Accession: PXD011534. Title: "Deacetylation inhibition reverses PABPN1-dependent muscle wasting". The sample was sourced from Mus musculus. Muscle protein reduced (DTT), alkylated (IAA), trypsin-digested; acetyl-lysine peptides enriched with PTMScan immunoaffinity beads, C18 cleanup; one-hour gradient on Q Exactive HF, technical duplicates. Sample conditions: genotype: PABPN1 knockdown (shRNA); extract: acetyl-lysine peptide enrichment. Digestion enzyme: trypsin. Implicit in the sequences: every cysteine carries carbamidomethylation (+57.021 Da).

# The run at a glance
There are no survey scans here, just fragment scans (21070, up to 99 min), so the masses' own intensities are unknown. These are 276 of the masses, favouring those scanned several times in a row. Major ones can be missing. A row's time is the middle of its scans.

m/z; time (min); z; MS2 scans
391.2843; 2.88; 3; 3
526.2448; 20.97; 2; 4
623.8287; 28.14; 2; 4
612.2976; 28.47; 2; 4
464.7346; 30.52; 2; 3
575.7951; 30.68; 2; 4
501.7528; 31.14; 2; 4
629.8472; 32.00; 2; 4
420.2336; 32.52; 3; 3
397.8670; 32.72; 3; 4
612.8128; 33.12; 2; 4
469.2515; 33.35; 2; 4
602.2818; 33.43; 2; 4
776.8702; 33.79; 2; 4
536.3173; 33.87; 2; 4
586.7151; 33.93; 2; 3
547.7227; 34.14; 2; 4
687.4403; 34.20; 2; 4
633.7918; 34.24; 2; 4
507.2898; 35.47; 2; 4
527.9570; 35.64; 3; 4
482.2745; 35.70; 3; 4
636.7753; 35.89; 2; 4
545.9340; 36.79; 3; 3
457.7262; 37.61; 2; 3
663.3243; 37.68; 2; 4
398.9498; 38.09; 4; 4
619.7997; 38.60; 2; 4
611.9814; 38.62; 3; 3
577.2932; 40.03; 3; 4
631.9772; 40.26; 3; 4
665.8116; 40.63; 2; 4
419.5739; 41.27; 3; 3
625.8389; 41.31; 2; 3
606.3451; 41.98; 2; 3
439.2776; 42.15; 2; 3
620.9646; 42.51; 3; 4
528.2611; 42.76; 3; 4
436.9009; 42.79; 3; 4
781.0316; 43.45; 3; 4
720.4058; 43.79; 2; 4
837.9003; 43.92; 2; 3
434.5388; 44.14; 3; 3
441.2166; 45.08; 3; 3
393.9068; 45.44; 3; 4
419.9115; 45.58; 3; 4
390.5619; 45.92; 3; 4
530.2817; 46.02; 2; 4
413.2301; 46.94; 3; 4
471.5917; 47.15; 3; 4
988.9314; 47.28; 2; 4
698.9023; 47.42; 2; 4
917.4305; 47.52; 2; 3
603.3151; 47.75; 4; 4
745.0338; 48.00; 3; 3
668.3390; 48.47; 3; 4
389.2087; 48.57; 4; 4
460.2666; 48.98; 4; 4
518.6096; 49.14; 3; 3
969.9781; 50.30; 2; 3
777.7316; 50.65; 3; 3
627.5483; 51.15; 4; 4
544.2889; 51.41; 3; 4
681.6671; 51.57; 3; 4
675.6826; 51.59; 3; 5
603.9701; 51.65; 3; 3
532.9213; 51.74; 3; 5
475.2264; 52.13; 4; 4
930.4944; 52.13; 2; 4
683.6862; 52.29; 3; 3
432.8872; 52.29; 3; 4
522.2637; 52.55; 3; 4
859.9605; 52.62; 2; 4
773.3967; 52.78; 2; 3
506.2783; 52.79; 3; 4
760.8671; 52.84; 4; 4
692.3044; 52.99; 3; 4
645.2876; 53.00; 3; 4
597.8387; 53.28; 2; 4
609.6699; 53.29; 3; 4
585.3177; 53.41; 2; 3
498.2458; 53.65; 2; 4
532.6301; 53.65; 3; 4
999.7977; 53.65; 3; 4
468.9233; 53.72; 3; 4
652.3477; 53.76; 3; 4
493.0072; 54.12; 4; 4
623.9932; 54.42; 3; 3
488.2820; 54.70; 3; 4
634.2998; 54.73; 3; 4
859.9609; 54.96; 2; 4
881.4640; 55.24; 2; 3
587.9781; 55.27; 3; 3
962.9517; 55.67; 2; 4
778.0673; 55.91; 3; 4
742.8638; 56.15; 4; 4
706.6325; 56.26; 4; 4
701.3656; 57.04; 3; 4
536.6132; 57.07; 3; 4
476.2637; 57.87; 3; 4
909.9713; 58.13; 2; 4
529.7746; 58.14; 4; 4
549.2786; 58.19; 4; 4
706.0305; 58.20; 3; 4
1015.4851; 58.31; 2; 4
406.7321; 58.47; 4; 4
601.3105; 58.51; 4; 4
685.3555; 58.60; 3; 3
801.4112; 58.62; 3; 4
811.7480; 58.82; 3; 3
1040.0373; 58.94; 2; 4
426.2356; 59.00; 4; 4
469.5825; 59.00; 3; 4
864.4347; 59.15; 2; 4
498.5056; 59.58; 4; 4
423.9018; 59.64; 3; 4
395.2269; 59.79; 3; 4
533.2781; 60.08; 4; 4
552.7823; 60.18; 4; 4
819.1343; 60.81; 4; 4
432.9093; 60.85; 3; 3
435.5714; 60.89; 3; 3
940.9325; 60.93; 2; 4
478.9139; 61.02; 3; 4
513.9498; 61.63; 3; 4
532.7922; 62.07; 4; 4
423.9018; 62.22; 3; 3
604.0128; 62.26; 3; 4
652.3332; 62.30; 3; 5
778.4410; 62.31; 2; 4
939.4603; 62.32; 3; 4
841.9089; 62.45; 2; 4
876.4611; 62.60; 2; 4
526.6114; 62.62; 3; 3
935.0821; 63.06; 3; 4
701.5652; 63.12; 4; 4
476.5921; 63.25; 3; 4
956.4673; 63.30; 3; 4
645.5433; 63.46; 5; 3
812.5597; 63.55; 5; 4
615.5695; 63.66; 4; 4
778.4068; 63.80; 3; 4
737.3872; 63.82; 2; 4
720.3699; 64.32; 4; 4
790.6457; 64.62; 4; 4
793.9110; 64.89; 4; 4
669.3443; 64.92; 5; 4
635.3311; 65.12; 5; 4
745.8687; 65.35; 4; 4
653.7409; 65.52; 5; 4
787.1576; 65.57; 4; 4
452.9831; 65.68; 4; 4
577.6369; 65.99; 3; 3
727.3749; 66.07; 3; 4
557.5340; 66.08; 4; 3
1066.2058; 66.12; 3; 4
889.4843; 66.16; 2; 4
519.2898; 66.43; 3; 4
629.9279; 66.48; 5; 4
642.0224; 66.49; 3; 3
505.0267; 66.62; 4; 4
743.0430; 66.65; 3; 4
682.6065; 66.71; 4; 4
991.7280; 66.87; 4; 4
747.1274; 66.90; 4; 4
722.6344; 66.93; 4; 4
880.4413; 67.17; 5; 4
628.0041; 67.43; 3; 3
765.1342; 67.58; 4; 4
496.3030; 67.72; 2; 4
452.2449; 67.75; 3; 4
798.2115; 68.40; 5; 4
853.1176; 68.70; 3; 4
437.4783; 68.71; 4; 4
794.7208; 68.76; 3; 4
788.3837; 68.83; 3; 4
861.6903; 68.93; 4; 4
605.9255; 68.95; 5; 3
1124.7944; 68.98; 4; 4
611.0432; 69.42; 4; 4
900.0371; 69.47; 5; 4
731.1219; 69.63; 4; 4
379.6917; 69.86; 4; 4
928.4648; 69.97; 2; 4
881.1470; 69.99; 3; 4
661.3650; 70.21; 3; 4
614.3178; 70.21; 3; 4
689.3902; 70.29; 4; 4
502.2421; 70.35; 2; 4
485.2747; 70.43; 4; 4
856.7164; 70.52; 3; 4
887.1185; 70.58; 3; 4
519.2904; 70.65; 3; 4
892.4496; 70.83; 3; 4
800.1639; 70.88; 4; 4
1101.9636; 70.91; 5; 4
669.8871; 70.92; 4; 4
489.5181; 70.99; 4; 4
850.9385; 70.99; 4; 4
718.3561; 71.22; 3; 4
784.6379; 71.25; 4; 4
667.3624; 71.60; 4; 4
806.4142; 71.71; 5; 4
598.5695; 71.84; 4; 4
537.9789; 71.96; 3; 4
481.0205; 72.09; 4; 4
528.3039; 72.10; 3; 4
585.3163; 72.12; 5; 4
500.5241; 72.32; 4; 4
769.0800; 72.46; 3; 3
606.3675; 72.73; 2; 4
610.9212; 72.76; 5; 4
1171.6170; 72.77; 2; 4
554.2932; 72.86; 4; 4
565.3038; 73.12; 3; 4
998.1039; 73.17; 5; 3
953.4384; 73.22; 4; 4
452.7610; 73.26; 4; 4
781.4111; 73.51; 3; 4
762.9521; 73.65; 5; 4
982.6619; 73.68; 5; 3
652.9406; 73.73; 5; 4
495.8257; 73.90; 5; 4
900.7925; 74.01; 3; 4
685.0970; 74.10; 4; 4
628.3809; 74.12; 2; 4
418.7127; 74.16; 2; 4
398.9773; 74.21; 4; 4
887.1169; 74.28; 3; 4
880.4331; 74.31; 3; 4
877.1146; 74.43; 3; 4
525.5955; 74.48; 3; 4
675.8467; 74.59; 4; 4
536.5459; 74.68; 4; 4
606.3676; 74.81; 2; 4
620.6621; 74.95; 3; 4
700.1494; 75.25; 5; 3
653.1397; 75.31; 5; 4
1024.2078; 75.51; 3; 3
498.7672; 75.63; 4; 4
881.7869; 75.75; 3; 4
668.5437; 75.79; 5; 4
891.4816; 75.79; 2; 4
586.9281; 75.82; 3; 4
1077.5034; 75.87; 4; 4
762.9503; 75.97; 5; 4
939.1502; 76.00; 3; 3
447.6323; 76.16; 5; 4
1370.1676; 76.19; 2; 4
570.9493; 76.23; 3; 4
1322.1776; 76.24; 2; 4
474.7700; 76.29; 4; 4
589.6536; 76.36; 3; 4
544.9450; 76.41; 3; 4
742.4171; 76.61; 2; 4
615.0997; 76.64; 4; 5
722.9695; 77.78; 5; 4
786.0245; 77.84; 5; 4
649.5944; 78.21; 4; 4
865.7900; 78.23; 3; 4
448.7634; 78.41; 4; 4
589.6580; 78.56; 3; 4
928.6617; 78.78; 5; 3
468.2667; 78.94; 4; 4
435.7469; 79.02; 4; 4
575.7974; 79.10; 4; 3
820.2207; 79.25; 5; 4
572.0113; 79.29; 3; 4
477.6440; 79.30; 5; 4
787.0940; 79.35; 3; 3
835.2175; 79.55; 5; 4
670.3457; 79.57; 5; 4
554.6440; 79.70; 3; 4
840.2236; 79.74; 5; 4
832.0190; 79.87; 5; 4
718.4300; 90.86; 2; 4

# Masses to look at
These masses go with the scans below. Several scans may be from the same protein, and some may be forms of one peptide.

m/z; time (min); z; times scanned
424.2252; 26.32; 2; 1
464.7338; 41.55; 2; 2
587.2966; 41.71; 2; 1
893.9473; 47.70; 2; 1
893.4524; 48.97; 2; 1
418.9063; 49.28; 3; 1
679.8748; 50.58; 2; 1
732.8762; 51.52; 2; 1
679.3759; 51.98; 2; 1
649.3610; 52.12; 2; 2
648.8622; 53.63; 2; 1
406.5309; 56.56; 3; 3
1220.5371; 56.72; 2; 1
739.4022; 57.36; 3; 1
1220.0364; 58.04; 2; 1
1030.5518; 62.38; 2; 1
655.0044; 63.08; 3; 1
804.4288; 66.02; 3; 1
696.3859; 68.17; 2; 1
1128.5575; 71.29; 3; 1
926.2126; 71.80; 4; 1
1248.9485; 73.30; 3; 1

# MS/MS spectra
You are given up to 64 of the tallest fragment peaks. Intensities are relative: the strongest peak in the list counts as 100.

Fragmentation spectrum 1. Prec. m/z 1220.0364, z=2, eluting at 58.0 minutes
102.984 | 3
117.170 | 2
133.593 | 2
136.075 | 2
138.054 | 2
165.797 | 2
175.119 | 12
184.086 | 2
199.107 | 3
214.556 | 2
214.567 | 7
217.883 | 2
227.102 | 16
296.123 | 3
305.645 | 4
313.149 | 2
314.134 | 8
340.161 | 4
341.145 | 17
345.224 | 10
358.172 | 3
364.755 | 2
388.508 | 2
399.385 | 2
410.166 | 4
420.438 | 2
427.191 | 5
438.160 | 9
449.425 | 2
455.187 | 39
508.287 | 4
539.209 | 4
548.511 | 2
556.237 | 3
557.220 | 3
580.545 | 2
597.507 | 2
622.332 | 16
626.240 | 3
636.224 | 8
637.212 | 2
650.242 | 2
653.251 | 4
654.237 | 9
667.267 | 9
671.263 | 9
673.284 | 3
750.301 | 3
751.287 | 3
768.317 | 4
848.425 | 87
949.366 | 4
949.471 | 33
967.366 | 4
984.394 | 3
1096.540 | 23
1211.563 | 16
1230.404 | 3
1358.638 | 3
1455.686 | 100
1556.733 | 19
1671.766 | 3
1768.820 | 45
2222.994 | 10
ID: DTPENNPDTPFDFTPENYK(ac)R
P(correct): 99%
From: NADH dehydrogenase [ubiquinone] flavoprotein 2, mitochondrial (Ndufv2, Q9D6J6)
Peak identities: immonium Y at 136.075, y1 at 175.119, internal TP at 199.107, internal PE at 227.102, b3-H2O at 296.123, b3 at 314.134, internal PEN at 341.145, y2 at 345.224, internal PENN at 455.187, y3 at 508.287, b5-H2O at 539.209, b5 at 557.220, y4 at 622.332, b6-H2O at 653.251, b6-NH3 at 654.237, internal PENNPD at 667.267, b6 at 671.263, internal PDTPFD at 673.284, b7-H2O at 750.301, b7-NH3 at 751.287, b7 at 768.317, y6 at 848.425, y7 at 949.471, b9-NH3 at 967.366, b9 at 984.394, y8 at 1096.540, y9 at 1211.563, y10 at 1358.638, y11 at 1455.686, y12 at 1556.733, y13 at 1671.766, y14 at 1768.820, y18 at 2222.994

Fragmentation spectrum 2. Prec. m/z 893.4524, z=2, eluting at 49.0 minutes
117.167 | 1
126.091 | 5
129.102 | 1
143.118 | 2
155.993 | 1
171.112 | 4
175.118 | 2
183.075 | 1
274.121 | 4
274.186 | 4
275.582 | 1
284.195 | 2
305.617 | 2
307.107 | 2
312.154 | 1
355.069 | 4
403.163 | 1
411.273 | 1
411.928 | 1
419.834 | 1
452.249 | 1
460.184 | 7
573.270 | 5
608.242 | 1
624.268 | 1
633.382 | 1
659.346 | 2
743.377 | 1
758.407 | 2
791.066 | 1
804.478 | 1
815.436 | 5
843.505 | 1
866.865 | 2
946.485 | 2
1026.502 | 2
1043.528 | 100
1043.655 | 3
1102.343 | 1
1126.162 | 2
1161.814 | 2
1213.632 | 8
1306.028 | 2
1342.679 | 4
ID: AVLCEK(ac)PMGVNAAEVR
P(correct): 99%
From: Trans-1,2-dihydrobenzene-1,2-diol dehydrogenase (Dhdh, Q9DBB8)
Peak identities: immonium K(ac)-NH3 at 126.091, a2 at 143.118, b2 at 171.112, y1 at 175.118, internal LC at 274.121, y2 at 274.186, b3 at 284.195, internal LCE at 403.163, internal CEK(ac) at 460.184, b5 at 573.270, y6 at 659.346, b6 at 743.377, y7 at 758.407, y8 at 815.436, y9 at 946.485, y10-NH3 at 1026.502, y10 at 1043.528, y11 at 1213.632, y12 at 1342.679

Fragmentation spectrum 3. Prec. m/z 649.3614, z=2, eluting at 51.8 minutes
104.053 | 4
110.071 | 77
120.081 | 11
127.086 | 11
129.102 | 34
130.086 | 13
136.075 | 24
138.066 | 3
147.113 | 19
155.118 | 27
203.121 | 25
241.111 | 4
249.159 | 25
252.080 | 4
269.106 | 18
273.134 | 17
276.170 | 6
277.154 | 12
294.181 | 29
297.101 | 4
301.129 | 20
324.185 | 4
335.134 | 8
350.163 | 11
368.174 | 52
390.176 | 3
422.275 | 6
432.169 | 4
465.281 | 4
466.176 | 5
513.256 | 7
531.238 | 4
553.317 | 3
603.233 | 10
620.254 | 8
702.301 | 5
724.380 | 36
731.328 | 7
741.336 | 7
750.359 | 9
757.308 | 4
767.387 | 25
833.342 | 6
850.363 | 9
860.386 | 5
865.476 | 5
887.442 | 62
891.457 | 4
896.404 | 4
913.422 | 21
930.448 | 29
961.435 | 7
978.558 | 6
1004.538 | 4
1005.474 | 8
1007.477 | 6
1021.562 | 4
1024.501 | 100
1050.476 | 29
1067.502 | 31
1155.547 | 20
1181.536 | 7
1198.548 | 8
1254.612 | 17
ID: unidentified

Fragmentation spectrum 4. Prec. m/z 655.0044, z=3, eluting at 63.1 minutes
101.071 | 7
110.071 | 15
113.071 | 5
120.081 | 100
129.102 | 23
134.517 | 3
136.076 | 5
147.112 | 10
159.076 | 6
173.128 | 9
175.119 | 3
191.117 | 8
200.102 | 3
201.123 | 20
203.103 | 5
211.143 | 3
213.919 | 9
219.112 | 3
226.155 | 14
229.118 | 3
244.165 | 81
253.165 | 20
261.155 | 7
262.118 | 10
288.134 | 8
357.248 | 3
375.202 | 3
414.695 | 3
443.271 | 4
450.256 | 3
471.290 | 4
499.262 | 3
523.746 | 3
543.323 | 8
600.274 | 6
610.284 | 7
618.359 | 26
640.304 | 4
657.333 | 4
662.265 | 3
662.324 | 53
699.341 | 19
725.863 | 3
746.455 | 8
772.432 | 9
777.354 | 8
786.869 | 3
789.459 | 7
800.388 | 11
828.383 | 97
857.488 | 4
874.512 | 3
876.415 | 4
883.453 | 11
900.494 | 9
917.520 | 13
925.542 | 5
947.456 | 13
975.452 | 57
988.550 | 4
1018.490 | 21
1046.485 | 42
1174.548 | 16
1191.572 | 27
ID: DLNRAEEFAQK(carb)FNIPK
P(correct): 90%
From: Trans-1,2-dihydrobenzene-1,2-diol dehydrogenase (Dhdh, Q9DBB8)
Peak identities: immonium Q at 101.071, immonium F at 120.081, y1-H2O at 129.102, y1 at 147.112, internal FA-CO at 191.117, internal AQ at 200.102, a2 at 201.123, internal IP at 211.143, internal FA at 219.112, y2-H2O at 226.155, b2 at 229.118, y2 at 244.165, internal FN at 262.118, y3 at 357.248, internal FNI at 375.202, b7^2 at 414.695, y4 at 471.290, b4 at 499.262, b9^2 at 523.746, y5 at 618.359, b6 at 699.341, y6-NH3 at 772.432, y6 at 789.459, a7 at 800.388, b7 at 828.383, y7-NH3 at 900.494, y7 at 917.520, a8 at 947.456, b8 at 975.452, y8 at 988.550, a9 at 1018.490, b9 at 1046.485, b10 at 1174.548

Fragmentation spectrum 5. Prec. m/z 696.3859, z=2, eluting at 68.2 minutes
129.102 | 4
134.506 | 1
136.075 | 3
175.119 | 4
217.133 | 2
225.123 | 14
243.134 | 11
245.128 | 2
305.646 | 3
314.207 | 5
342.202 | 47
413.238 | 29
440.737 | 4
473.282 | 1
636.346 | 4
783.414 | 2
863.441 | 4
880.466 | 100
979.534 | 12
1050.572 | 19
ID: (ac)-SLVAVPFYQK(ac)R
P(correct): 99%
From: Myomesin 2 (Myom2, Q14BI5)
Peak identities: immonium Y at 136.075, y1 at 175.119, internal PF-CO at 217.133, b2-H2O at 225.123, b2 at 243.134, internal PF at 245.128, a3 at 314.207, b3 at 342.202, b4 at 413.238, y6^2 at 440.737, y3 at 473.282, y4 at 636.346, y5 at 783.414, y6-NH3 at 863.441, y6 at 880.466, y7 at 979.534, y8 at 1050.572

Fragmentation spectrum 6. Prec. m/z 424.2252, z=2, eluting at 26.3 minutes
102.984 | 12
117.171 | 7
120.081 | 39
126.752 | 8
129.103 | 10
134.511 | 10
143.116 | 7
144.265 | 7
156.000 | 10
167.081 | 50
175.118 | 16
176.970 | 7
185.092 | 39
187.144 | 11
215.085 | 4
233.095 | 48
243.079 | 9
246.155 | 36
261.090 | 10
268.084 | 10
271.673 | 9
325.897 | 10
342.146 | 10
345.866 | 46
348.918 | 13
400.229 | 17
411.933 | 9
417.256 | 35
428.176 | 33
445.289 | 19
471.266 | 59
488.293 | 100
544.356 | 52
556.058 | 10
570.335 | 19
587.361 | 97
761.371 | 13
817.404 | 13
ID: EMVAK(carb)AR
P(correct): 90%
From: Trans-1,2-dihydrobenzene-1,2-diol dehydrogenase (Dhdh, Q9DBB8)
Peak identities: y1 at 175.118, a2 at 233.095, b2-H2O at 243.079, y2 at 246.155, b2 at 261.090, b3-H2O at 342.146, y3-NH3 at 400.229, y3 at 417.256, y4-NH3 at 471.266, y4 at 488.293, y5-NH3 at 570.335, y5 at 587.361

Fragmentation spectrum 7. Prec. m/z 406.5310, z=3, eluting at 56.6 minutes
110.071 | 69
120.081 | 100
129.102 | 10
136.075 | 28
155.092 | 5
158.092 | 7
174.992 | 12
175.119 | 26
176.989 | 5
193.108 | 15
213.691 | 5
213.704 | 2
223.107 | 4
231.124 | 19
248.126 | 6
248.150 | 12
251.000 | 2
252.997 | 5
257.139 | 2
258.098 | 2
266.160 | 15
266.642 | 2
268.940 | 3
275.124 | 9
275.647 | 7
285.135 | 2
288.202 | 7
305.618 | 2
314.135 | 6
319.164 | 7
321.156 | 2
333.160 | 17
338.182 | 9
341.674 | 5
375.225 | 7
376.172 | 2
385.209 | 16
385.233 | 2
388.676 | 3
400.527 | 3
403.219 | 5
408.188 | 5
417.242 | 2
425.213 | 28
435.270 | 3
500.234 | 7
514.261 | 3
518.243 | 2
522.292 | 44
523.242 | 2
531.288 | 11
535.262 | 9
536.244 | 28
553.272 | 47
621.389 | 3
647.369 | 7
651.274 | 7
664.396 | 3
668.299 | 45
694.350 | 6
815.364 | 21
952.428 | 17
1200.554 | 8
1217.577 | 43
ID: HKHFDQSYR
P(correct): 99%
From: Myomesin 2 (Myom2, Q14BI5)
Peak identities: immonium H at 110.071, immonium F at 120.081, immonium Y at 136.075, y1-NH3 at 158.092, y1 at 175.119, b3-H2O^2 at 193.108, b2-H2O at 248.150, internal HF-CO at 257.139, b2 at 266.160, b4-H2O^2 at 266.642, b4^2 at 275.647, internal HF at 285.135, y2-NH3 at 321.156, b5^2 at 333.160, y2 at 338.182, a3 at 375.225, b3-H2O at 385.209, b6-NH3^2 at 388.676, precursor-H2O^3 at 400.527, b3 at 403.219, y6^2 at 408.188, y3 at 425.213, y4-H2O at 535.262, y4-NH3 at 536.244, y4 at 553.272, y5-NH3 at 651.274, y5 at 668.299, y6 at 815.364, y7 at 952.428, precursor at 1217.577

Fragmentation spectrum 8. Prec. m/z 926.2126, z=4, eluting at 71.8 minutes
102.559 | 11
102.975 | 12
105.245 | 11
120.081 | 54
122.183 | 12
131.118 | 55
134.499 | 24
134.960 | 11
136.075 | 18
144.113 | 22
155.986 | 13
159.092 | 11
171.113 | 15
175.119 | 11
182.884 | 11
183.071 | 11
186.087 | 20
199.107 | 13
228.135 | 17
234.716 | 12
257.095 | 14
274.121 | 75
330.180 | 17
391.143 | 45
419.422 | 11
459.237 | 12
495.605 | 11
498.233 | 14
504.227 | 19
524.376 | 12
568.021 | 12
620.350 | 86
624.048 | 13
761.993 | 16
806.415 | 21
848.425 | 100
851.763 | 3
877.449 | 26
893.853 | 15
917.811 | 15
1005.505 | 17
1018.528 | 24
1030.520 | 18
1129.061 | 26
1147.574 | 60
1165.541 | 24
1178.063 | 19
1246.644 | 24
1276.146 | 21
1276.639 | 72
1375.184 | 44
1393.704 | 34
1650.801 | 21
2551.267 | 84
ID: LCFTVQGFPTPVVQWYKDGSLICQAGEPGKYR
P(correct): 90%
From: Myomesin 2 (Myom2, Q14BI5)
Peak identities: immonium F at 120.081, immonium Y at 136.075, immonium W at 159.092, internal PT-CO at 171.113, y1 at 175.119, internal QG at 186.087, internal PT at 199.107, internal VQ at 228.135, b2 at 274.121, b4-H2O at 504.227, y5 at 620.350, y7 at 806.415, y8 at 877.449, y9 at 1005.505, y10 at 1165.541, y20^2 at 1178.063, y22^2 at 1276.146, y24^2 at 1375.184, y15 at 1650.801, y22 at 2551.267

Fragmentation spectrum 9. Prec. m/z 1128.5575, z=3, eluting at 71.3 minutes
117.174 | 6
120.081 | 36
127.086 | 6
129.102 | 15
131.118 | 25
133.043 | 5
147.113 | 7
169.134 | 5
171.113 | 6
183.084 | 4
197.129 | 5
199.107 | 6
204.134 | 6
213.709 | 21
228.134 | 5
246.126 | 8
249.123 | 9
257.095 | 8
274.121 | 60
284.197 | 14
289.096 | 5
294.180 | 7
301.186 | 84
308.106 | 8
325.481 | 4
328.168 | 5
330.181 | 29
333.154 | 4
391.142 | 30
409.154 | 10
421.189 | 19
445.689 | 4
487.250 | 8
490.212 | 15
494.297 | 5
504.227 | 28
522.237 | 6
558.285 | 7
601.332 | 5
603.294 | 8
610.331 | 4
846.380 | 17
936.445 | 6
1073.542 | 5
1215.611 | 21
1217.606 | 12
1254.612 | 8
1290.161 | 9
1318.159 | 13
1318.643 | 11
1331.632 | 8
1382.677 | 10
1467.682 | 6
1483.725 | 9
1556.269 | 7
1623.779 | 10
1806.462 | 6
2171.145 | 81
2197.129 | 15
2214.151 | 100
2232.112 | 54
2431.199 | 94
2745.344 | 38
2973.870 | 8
ID: LCFTVQGFPTPVVQWYKDGSLICQAGEPGK via the M+1 peak
P(correct): 90%
From: Myomesin 2 (Myom2, Q14BI5)
Peak identities: immonium F at 120.081, y1-H2O at 129.102, immonium C(cam) at 133.043, y1 at 147.113, y2 at 204.134, a2 at 246.126, b2 at 274.121, y3 at 301.186, internal QGF at 333.154, internal CFT-H2O at 391.142, internal CFT at 409.154, b3 at 421.189, y5 at 487.250, internal PTPVV at 494.297, b4-H2O at 504.227, b4 at 522.237, y6 at 558.285, b5-H2O at 603.294, internal PVVQW at 610.331, y8 at 846.380, y22^2 at 1215.611, y13 at 1331.632, y20 at 2232.112, y25-NH3 at 2745.344

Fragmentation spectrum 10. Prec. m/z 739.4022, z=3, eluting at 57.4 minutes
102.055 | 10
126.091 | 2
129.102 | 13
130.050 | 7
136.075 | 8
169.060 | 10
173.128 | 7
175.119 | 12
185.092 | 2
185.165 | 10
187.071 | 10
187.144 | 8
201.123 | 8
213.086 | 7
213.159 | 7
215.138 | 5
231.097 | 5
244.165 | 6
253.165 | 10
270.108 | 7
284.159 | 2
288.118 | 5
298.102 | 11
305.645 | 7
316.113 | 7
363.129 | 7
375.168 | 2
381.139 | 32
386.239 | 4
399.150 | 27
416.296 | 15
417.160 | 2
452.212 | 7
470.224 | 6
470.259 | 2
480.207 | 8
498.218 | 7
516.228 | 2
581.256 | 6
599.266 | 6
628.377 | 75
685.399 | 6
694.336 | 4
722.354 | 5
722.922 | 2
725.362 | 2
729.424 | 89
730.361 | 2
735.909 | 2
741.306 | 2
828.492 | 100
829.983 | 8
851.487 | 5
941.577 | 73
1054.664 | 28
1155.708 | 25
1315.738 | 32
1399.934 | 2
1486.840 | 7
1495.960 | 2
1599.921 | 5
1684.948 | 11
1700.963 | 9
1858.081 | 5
ID: EGETVTLK(carb)CTLLVTPDLKR
P(correct): 90%
From: Myomesin 2 (Myom2, Q14BI5)
Peak identities: a1 at 102.055, b2-H2O at 169.060, internal TV-CO at 173.128, y1 at 175.119, internal PD-CO at 185.092, internal LV-CO at 185.165, b2 at 187.071, internal TL-CO at 187.144, internal TV at 201.123, internal PD at 213.086, internal LV at 213.159, internal TL at 215.138, internal ET at 231.097, a3 at 288.118, b3-H2O at 298.102, b3 at 316.113, internal CTL at 375.168, internal TLK(carb) at 386.239, b4-H2O at 399.150, y3 at 416.296, b4 at 417.160, b5-H2O at 498.218, b5 at 516.228, b6-H2O at 599.266, y5 at 628.377, y6 at 729.424, b7 at 730.361, y7 at 828.492, y8 at 941.577, y9 at 1054.664, y10 at 1155.708, y11 at 1315.738, y12 at 1486.840, y13 at 1599.921, y14 at 1700.963

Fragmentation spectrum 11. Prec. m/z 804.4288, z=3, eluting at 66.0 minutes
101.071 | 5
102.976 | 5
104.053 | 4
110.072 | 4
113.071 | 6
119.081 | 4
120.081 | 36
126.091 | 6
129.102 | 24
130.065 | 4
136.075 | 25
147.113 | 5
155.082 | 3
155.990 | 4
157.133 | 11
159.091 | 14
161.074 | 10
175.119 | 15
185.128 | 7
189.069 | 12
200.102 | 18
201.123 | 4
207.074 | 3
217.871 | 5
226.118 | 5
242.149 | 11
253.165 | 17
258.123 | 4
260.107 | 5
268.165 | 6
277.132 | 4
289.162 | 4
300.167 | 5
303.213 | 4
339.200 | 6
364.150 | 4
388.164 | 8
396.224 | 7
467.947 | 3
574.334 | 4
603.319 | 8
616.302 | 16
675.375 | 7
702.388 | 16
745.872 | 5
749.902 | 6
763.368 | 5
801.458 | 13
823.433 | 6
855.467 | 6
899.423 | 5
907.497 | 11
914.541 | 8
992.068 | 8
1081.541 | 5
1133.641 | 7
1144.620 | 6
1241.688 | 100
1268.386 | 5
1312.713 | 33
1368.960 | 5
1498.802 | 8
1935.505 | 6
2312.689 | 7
ID: GMAQIQK(ac)LWAPTELVVNGERK via the M+1 peak
P(correct): 55%
Could also be: GMAQIQ(deam)K(ac)LWAPTELVVNGERK (confidence 45%)
A deamidated peptide is hard to tell from a heavier isotope of the unmodified one.
From: Trans-1,2-dihydrobenzene-1,2-diol dehydrogenase (Dhdh, Q9DBB8)
Peak identities for the first candidate: immonium Q at 101.071, immonium M at 104.053, immonium K(ac)-NH3 at 126.091, y1-H2O at 129.102, y1 at 147.113, immonium W at 159.091, a2 at 161.074, b2 at 189.069, internal AQ at 200.102, internal QI at 242.149, internal WA at 258.123, b3 at 260.107, internal LW at 300.167, y2 at 303.213, b4 at 388.164, y5 at 603.319, y6 at 702.388, y13^2 at 749.902, y7 at 801.458, y8 at 914.541, b9-NH3 at 1081.541, y10 at 1144.620, y11 at 1241.688, y12 at 1312.713, y13 at 1498.802

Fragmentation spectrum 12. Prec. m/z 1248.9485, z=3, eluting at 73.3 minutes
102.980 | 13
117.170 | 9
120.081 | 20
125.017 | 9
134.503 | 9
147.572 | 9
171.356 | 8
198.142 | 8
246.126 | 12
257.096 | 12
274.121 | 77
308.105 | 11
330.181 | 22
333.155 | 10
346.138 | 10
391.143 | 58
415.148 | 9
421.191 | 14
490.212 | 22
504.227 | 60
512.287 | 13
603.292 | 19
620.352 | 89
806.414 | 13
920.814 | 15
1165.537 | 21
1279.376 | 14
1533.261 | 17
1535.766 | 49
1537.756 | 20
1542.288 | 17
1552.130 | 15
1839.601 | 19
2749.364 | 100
ID: LCFTVQGFPTPVVQWYK(ac)DGSLICQAGEPGKYR via the M+1 peak
P(correct): 60%
From: Myomesin 2 (Myom2, Q14BI5), if the peptide is right
Peak identities: immonium F at 120.081, a2 at 246.126, b2 at 274.121, internal CF at 308.105, internal QGF at 333.155, b3 at 421.191, b4-H2O at 504.227, b5-H2O at 603.292, y5 at 620.352, y7 at 806.414, y10 at 1165.537, y14 at 1535.766

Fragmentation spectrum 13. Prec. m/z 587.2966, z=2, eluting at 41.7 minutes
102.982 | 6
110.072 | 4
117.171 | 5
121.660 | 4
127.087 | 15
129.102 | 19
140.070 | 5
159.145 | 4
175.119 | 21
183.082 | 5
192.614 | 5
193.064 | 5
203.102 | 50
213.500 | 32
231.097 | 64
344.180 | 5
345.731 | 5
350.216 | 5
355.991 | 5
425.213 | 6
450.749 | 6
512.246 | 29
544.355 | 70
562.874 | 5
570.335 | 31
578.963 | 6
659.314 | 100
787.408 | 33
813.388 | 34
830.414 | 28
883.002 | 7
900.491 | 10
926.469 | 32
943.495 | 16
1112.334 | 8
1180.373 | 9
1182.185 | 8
ID: TEIK(ac)FSSYR via the M+1 peak
P(correct): 85%
From: Prostaglandin E synthase 2 (Ptges2, Q8BWM0)
Peak identities: y1 at 175.119, a2 at 203.102, b2 at 231.097, b3 at 344.180, y3 at 425.213, y4 at 512.246, y5 at 659.314

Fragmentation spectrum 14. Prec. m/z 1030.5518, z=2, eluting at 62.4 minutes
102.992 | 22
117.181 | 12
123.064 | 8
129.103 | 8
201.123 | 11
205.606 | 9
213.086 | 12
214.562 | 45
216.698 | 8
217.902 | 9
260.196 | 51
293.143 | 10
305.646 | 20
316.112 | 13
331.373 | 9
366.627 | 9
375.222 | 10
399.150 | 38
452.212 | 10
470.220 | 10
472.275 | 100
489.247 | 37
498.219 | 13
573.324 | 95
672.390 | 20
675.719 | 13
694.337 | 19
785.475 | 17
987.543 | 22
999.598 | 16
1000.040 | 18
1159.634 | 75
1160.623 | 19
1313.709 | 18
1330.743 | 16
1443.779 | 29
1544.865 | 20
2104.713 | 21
ID: EGETVTLK(ac)CTLLVTPDLK via the M+1 peak
P(correct): 99%
From: Myomesin 2 (Myom2, Q14BI5)
Peak identities: y1-H2O at 129.103, internal TV at 201.123, internal PD at 213.086, y2 at 260.196, b3 at 316.112, y3 at 375.222, b4-H2O at 399.150, y4 at 472.275, b5-H2O at 498.219, y5 at 573.324, y6 at 672.390, y7 at 785.475, y9 at 999.598, y10 at 1159.634

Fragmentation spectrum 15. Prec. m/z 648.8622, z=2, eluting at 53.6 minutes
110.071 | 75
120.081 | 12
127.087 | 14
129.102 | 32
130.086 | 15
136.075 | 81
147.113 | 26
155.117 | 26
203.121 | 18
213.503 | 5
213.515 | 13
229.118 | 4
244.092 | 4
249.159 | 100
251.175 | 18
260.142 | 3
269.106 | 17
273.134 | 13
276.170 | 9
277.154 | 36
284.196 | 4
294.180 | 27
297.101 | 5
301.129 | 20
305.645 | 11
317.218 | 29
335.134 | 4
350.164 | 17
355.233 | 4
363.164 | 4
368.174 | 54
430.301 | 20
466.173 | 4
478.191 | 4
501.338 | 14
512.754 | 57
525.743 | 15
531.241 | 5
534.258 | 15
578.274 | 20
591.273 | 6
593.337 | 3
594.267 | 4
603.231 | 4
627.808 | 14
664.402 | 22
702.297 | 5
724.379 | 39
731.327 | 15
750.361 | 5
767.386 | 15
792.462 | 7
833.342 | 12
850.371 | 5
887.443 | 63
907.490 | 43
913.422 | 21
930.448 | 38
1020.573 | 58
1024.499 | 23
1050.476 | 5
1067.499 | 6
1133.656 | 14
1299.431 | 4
ID: YLLDQYALK(ac)K
P(correct): 99%
From: Myomesin 2 (Myom2, Q14BI5)
Peak identities: y1-H2O at 129.102, y1-NH3 at 130.086, immonium Y at 136.075, y1 at 147.113, a2 at 249.159, b2 at 277.154, y2 at 317.218, internal ALK(ac) at 355.233, internal QYA at 363.164, y3 at 430.301, internal DQYA at 478.191, y4 at 501.338, y5 at 664.402, y6 at 792.462, y7 at 907.490, y8 at 1020.573, y9 at 1133.656

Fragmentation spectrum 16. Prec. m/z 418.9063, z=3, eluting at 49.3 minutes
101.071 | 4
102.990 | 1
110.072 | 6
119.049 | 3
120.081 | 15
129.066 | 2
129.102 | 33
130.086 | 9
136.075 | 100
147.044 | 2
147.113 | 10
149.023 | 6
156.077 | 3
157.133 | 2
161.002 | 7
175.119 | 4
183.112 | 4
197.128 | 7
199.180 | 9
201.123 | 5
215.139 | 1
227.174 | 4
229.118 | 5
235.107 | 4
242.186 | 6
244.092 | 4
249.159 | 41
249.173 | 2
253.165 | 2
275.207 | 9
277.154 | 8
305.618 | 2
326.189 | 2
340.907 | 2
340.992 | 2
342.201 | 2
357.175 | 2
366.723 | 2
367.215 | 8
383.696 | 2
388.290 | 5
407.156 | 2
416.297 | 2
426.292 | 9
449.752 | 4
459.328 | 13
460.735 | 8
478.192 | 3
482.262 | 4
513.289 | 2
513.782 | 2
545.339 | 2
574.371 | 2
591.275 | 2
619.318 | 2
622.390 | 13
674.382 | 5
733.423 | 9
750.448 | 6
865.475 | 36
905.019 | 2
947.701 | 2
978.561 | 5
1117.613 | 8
Against scan 15, the neutral mass is about 42.01 Da lighter. The peaks in common include that scan's b2 and y1. Shifted by that mass: that scan's y2 to 275.207, y3 to 388.290, y4 to 459.328, y5 to 622.390, y6 to 750.448.
ID: YLLDQYALKK
P(correct): 99%
From: Myomesin 2 (Myom2, Q14BI5)
Peak identities: immonium Q at 101.071, y1-H2O at 129.102, y1-NH3 at 130.086, immonium Y at 136.075, y1 at 147.113, internal LL-CO at 199.180, internal LD-CO at 201.123, internal LL at 227.174, internal LD at 229.118, internal YA at 235.107, internal LK at 242.186, internal DQ at 244.092, a2 at 249.159, y2 at 275.207, b2 at 277.154, internal LLD at 342.201, internal LDQ at 357.175, y6-NH3^2 at 367.215, y3 at 388.290, internal DQY at 407.156, y4 at 459.328, internal DQYA at 478.192, y5 at 622.390, y6-NH3 at 733.423, y6 at 750.448, y7 at 865.475, y8 at 978.561

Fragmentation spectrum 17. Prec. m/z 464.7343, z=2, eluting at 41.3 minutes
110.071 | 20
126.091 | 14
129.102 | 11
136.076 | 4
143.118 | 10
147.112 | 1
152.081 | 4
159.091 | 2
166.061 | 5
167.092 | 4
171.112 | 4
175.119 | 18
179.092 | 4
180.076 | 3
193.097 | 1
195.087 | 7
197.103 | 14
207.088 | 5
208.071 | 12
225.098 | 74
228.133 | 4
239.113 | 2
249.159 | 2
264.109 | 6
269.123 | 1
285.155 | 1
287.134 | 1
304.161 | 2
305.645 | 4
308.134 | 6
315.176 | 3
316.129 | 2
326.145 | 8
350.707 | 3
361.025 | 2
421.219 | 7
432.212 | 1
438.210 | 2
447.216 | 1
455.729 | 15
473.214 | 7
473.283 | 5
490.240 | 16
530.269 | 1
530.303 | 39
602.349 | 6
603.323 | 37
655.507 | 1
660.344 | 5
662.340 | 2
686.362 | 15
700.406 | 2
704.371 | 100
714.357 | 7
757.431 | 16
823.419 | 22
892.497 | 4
ID: SHTIWER
P(correct): 99%
From: Myomesin 2 (Myom2, Q14BI5)
Peak identities: immonium H at 110.071, immonium W at 159.091, y1 at 175.119, a2 at 197.103, b2-H2O at 207.088, b2 at 225.098, internal HT at 239.113, y2-NH3 at 287.134, y2 at 304.161, b3-H2O at 308.134, internal WE at 316.129, b3 at 326.145, y6^2 at 421.219, precursor-H2O^2 at 455.729, y3-NH3 at 473.214, y3 at 490.240, y4 at 603.323, y5-H2O at 686.362, y5 at 704.371, y6-H2O at 823.419

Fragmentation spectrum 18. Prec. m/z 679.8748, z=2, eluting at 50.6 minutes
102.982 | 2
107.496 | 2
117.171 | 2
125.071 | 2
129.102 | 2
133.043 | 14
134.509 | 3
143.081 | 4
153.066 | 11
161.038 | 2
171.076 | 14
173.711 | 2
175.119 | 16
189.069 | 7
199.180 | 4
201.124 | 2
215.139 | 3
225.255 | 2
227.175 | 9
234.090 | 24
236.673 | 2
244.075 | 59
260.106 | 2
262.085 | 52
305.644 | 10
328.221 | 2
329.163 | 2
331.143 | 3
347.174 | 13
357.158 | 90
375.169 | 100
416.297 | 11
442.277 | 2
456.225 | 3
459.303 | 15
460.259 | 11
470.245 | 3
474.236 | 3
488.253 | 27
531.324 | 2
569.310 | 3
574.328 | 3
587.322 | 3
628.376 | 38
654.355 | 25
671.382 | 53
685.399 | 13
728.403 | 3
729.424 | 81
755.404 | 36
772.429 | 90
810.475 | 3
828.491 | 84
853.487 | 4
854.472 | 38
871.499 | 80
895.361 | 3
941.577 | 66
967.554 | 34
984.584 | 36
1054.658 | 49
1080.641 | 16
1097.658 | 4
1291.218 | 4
ID: CTLLVTPDLK(carb)R
P(correct): 90%
From: Myomesin 2 (Myom2, Q14BI5)
Peak identities: a1 at 133.043, y1 at 175.119, internal LL-CO at 199.180, internal VT at 201.124, internal TL at 215.139, internal LL at 227.175, a2 at 234.090, b2-H2O at 244.075, b2 at 262.085, internal TLL at 328.221, a3 at 347.174, b3-H2O at 357.158, b3 at 375.169, y3-NH3 at 442.277, y3 at 459.303, a4 at 460.259, b4-H2O at 470.245, b4 at 488.253, b5-H2O at 569.310, y4 at 574.328, b5 at 587.322, y5-NH3 at 654.355, y5 at 671.382, y6-NH3 at 755.404, y6 at 772.429, y7-H2O at 853.487, y7-NH3 at 854.472, y7 at 871.499, y8-NH3 at 967.554, y8 at 984.584, y9-NH3 at 1080.641, y9 at 1097.658

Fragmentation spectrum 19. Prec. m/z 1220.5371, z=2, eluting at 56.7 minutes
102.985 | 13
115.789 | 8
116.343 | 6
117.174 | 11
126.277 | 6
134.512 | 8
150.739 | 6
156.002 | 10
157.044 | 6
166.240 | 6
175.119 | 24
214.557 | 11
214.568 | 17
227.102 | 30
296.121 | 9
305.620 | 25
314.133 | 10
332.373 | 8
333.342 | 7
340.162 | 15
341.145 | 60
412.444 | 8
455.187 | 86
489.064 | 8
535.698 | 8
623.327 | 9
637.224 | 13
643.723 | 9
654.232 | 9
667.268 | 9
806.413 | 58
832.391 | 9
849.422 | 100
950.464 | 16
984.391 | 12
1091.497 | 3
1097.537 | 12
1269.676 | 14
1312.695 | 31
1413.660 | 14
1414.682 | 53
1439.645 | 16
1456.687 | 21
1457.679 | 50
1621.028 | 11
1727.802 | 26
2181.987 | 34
ID: DTPENNPDTPFDFTPENYK(carb)R
P(correct): 35%
From: NADH dehydrogenase [ubiquinone] flavoprotein 2, mitochondrial (Ndufv2, Q9D6J6), if the peptide is right
Peak identities: y1 at 175.119, b3-H2O at 296.121, b3 at 314.133, internal PEN at 341.145, internal PENN at 455.187, y4 at 623.327, b6-NH3 at 654.232, internal PENNPD at 667.268, y6-NH3 at 832.391, y6 at 849.422, y7 at 950.464, b9 at 984.391, y8 at 1097.537, y11 at 1456.687

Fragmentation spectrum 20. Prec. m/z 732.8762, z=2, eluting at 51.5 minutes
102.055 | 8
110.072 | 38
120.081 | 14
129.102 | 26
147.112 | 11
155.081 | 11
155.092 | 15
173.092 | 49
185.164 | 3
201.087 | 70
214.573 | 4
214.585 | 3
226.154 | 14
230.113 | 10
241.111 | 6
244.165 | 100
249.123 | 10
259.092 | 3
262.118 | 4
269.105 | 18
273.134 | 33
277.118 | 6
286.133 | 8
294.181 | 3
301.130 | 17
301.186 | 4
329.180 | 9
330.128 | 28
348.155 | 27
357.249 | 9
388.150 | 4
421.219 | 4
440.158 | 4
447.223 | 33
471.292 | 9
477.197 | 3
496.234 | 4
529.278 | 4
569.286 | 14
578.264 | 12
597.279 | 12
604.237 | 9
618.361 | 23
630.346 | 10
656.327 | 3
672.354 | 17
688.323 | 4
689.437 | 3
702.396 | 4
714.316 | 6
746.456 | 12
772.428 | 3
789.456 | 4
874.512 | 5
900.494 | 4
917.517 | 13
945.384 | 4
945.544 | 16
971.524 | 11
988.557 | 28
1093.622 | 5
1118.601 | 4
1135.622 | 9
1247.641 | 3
Compared with scan 4, the neutral mass is about 498.25 Da lighter. The peaks in common include scan 4's y1, y2, y3, y4, y5, y6, y7 and y8. Shifted by that mass: that scan's b6 to 201.087 (b2 here), b7 to 330.128 (b3 here), b8 to 477.197 (b4 here).
ID: AEEFAQK(carb)FNIPK
P(correct): 90%
From: Trans-1,2-dihydrobenzene-1,2-diol dehydrogenase (Dhdh, Q9DBB8)
Peak identities: immonium E at 102.055, immonium F at 120.081, y1-H2O at 129.102, y1 at 147.112, a2 at 173.092, b2 at 201.087, y2-H2O at 226.154, y2 at 244.165, internal EF-CO at 249.123, internal EE at 259.092, internal FN at 262.118, internal EF at 277.118, b3 at 330.128, internal EFA at 348.155, y3 at 357.249, y4 at 471.292, b4 at 477.197, y5 at 618.361, y6-NH3 at 772.428, y6 at 789.456, y7-NH3 at 900.494, y7 at 917.517, y8-NH3 at 971.524, y8 at 988.557, y9-NH3 at 1118.601, y9 at 1135.622, y10-NH3 at 1247.641

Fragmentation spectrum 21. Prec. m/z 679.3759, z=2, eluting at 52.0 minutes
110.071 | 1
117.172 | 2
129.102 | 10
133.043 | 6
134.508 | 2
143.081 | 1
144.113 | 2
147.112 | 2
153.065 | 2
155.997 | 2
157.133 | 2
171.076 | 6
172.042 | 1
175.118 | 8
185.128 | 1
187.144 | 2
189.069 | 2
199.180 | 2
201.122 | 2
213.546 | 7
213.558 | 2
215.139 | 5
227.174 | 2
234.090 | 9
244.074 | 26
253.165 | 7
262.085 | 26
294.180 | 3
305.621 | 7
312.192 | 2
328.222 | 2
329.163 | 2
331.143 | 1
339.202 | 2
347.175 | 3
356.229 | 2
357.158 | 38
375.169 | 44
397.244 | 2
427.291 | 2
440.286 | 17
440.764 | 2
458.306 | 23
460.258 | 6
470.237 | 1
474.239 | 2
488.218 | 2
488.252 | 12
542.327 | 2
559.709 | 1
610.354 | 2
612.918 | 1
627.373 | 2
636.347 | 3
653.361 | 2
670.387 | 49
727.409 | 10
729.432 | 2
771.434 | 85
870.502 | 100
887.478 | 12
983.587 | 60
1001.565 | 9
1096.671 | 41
Relative to scan 18, this peptide measures about 1.00 Da lighter. The peaks in common include scan 18's b2, b3, b4 and y1. Shifted by that mass: scan 18's y3 to 458.306, y5 to 670.387, y6 to 771.434, y7 to 870.502, y8 to 983.587.
ID: CTLLVTPDLK(ac)R
P(correct): 99%
From: Myomesin 2 (Myom2, Q14BI5)
Peak identities: a1 at 133.043, y1 at 175.118, internal TL-CO at 187.144, internal LL-CO at 199.180, internal VT at 201.122, internal TL at 215.139, internal LL at 227.174, a2 at 234.090, b2-H2O at 244.074, b2 at 262.085, internal TLL at 328.222, a3 at 347.175, b3-H2O at 357.158, b3 at 375.169, internal TLLV at 427.291, y3 at 458.306, a4 at 460.258, b4-H2O at 470.237, b4 at 488.252, y5-NH3 at 653.361, y5 at 670.387, y6 at 771.434, y7 at 870.502, y8 at 983.587, y9 at 1096.671

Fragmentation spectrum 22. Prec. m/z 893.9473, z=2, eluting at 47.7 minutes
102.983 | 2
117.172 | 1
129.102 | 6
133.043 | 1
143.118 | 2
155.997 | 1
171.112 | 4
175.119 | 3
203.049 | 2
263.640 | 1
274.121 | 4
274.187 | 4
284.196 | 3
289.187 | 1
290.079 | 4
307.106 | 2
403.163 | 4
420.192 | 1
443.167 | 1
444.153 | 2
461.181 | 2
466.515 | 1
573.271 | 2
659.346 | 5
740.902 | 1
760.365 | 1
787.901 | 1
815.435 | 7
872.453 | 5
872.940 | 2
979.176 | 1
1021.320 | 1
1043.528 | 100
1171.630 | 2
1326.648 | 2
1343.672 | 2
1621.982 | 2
ID: AVLCEK(ac)PMGVNAAEVR via the M+1 peak
P(correct): 99%
From: Trans-1,2-dihydrobenzene-1,2-diol dehydrogenase (Dhdh, Q9DBB8)
Peak identities: immonium C(cam) at 133.043, a2 at 143.118, b2 at 171.112, y1 at 175.119, internal LC at 274.121, y2 at 274.187, b3 at 284.196, internal CE at 290.079, internal LCE at 403.163, b5 at 573.271, y6 at 659.346, y8 at 815.435, y10 at 1043.528

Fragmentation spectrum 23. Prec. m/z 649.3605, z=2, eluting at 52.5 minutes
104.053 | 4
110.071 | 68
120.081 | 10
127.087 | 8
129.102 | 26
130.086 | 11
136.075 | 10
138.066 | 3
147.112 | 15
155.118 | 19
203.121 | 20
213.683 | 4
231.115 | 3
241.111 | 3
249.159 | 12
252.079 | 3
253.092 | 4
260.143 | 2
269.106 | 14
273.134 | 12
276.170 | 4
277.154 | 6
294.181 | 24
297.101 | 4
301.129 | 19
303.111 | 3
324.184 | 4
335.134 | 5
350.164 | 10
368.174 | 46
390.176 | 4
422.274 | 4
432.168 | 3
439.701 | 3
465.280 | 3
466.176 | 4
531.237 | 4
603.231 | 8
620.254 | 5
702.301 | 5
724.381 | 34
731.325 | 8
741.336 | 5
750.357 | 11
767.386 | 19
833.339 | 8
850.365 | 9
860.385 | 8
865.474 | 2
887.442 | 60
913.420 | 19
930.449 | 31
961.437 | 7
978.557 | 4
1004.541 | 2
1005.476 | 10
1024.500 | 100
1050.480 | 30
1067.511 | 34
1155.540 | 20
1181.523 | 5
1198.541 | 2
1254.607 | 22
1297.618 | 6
ID: none found

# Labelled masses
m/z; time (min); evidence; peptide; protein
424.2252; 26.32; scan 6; EMVAK(carb)AR; Dhdh
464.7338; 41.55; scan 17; SHTIWER; Myom2
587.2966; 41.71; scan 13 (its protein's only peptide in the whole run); TEIK(ac)FSSYR via the M+1 peak; Ptges2 (rests on one peptide)
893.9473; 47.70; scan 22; AVLCEK(ac)PMGVNAAEVR via the M+1 peak; Dhdh
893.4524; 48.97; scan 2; AVLCEK(ac)PMGVNAAEVR; Dhdh
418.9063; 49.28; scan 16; YLLDQYALKK; Myom2
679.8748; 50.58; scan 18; CTLLVTPDLK(carb)R; Myom2
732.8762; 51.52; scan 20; AEEFAQK(carb)FNIPK; Dhdh
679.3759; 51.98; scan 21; CTLLVTPDLK(ac)R; Myom2
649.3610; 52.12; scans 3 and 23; unknown; -
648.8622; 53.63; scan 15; YLLDQYALK(ac)K; Myom2
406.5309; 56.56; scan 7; HKHFDQSYR; Myom2
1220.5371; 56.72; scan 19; DTPENNPDTPFDFTPENYK(carb)R (only a guess); Ndufv2, if the peptide is right
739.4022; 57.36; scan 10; EGETVTLK(carb)CTLLVTPDLKR; Myom2
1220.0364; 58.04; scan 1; DTPENNPDTPFDFTPENYK(ac)R; Ndufv2
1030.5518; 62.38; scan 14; EGETVTLK(ac)CTLLVTPDLK via the M+1 peak; Myom2
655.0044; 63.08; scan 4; DLNRAEEFAQK(carb)FNIPK; Dhdh
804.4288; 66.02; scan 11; GMAQIQK(ac)LWAPTELVVNGERK via the M+1 peak (uncertain); Dhdh
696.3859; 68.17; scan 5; (ac)-SLVAVPFYQK(ac)R; Myom2
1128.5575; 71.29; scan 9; LCFTVQGFPTPVVQWYKDGSLICQAGEPGK via the M+1 peak; Myom2
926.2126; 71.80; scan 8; LCFTVQGFPTPVVQWYKDGSLICQAGEPGKYR; Myom2
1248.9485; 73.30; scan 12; LCFTVQGFPTPVVQWYK(ac)DGSLICQAGEPGKYR via the M+1 peak (uncertain); Myom2, if the peptide is right

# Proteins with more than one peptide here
- Scans 2, 4, 6, 11, 20 and 22: 5 peptides of Trans-1,2-dihydrobenzene-1,2-diol dehydrogenase (Dhdh, Q9DBB8). These scans cover residues 38-53, 92-114 and 245-265 of its 333 residues.
- Scans 5, 7, 8, 9, 10, 14, 15, 16, 17, 18 and 21: 9 peptides of Myomesin 2 (Myom2, Q14BI5). These scans cover residues 2-21, 27-36, 162-168, 173-204 and 291-309 of its 1463 residues. Scan 12 may belong here too.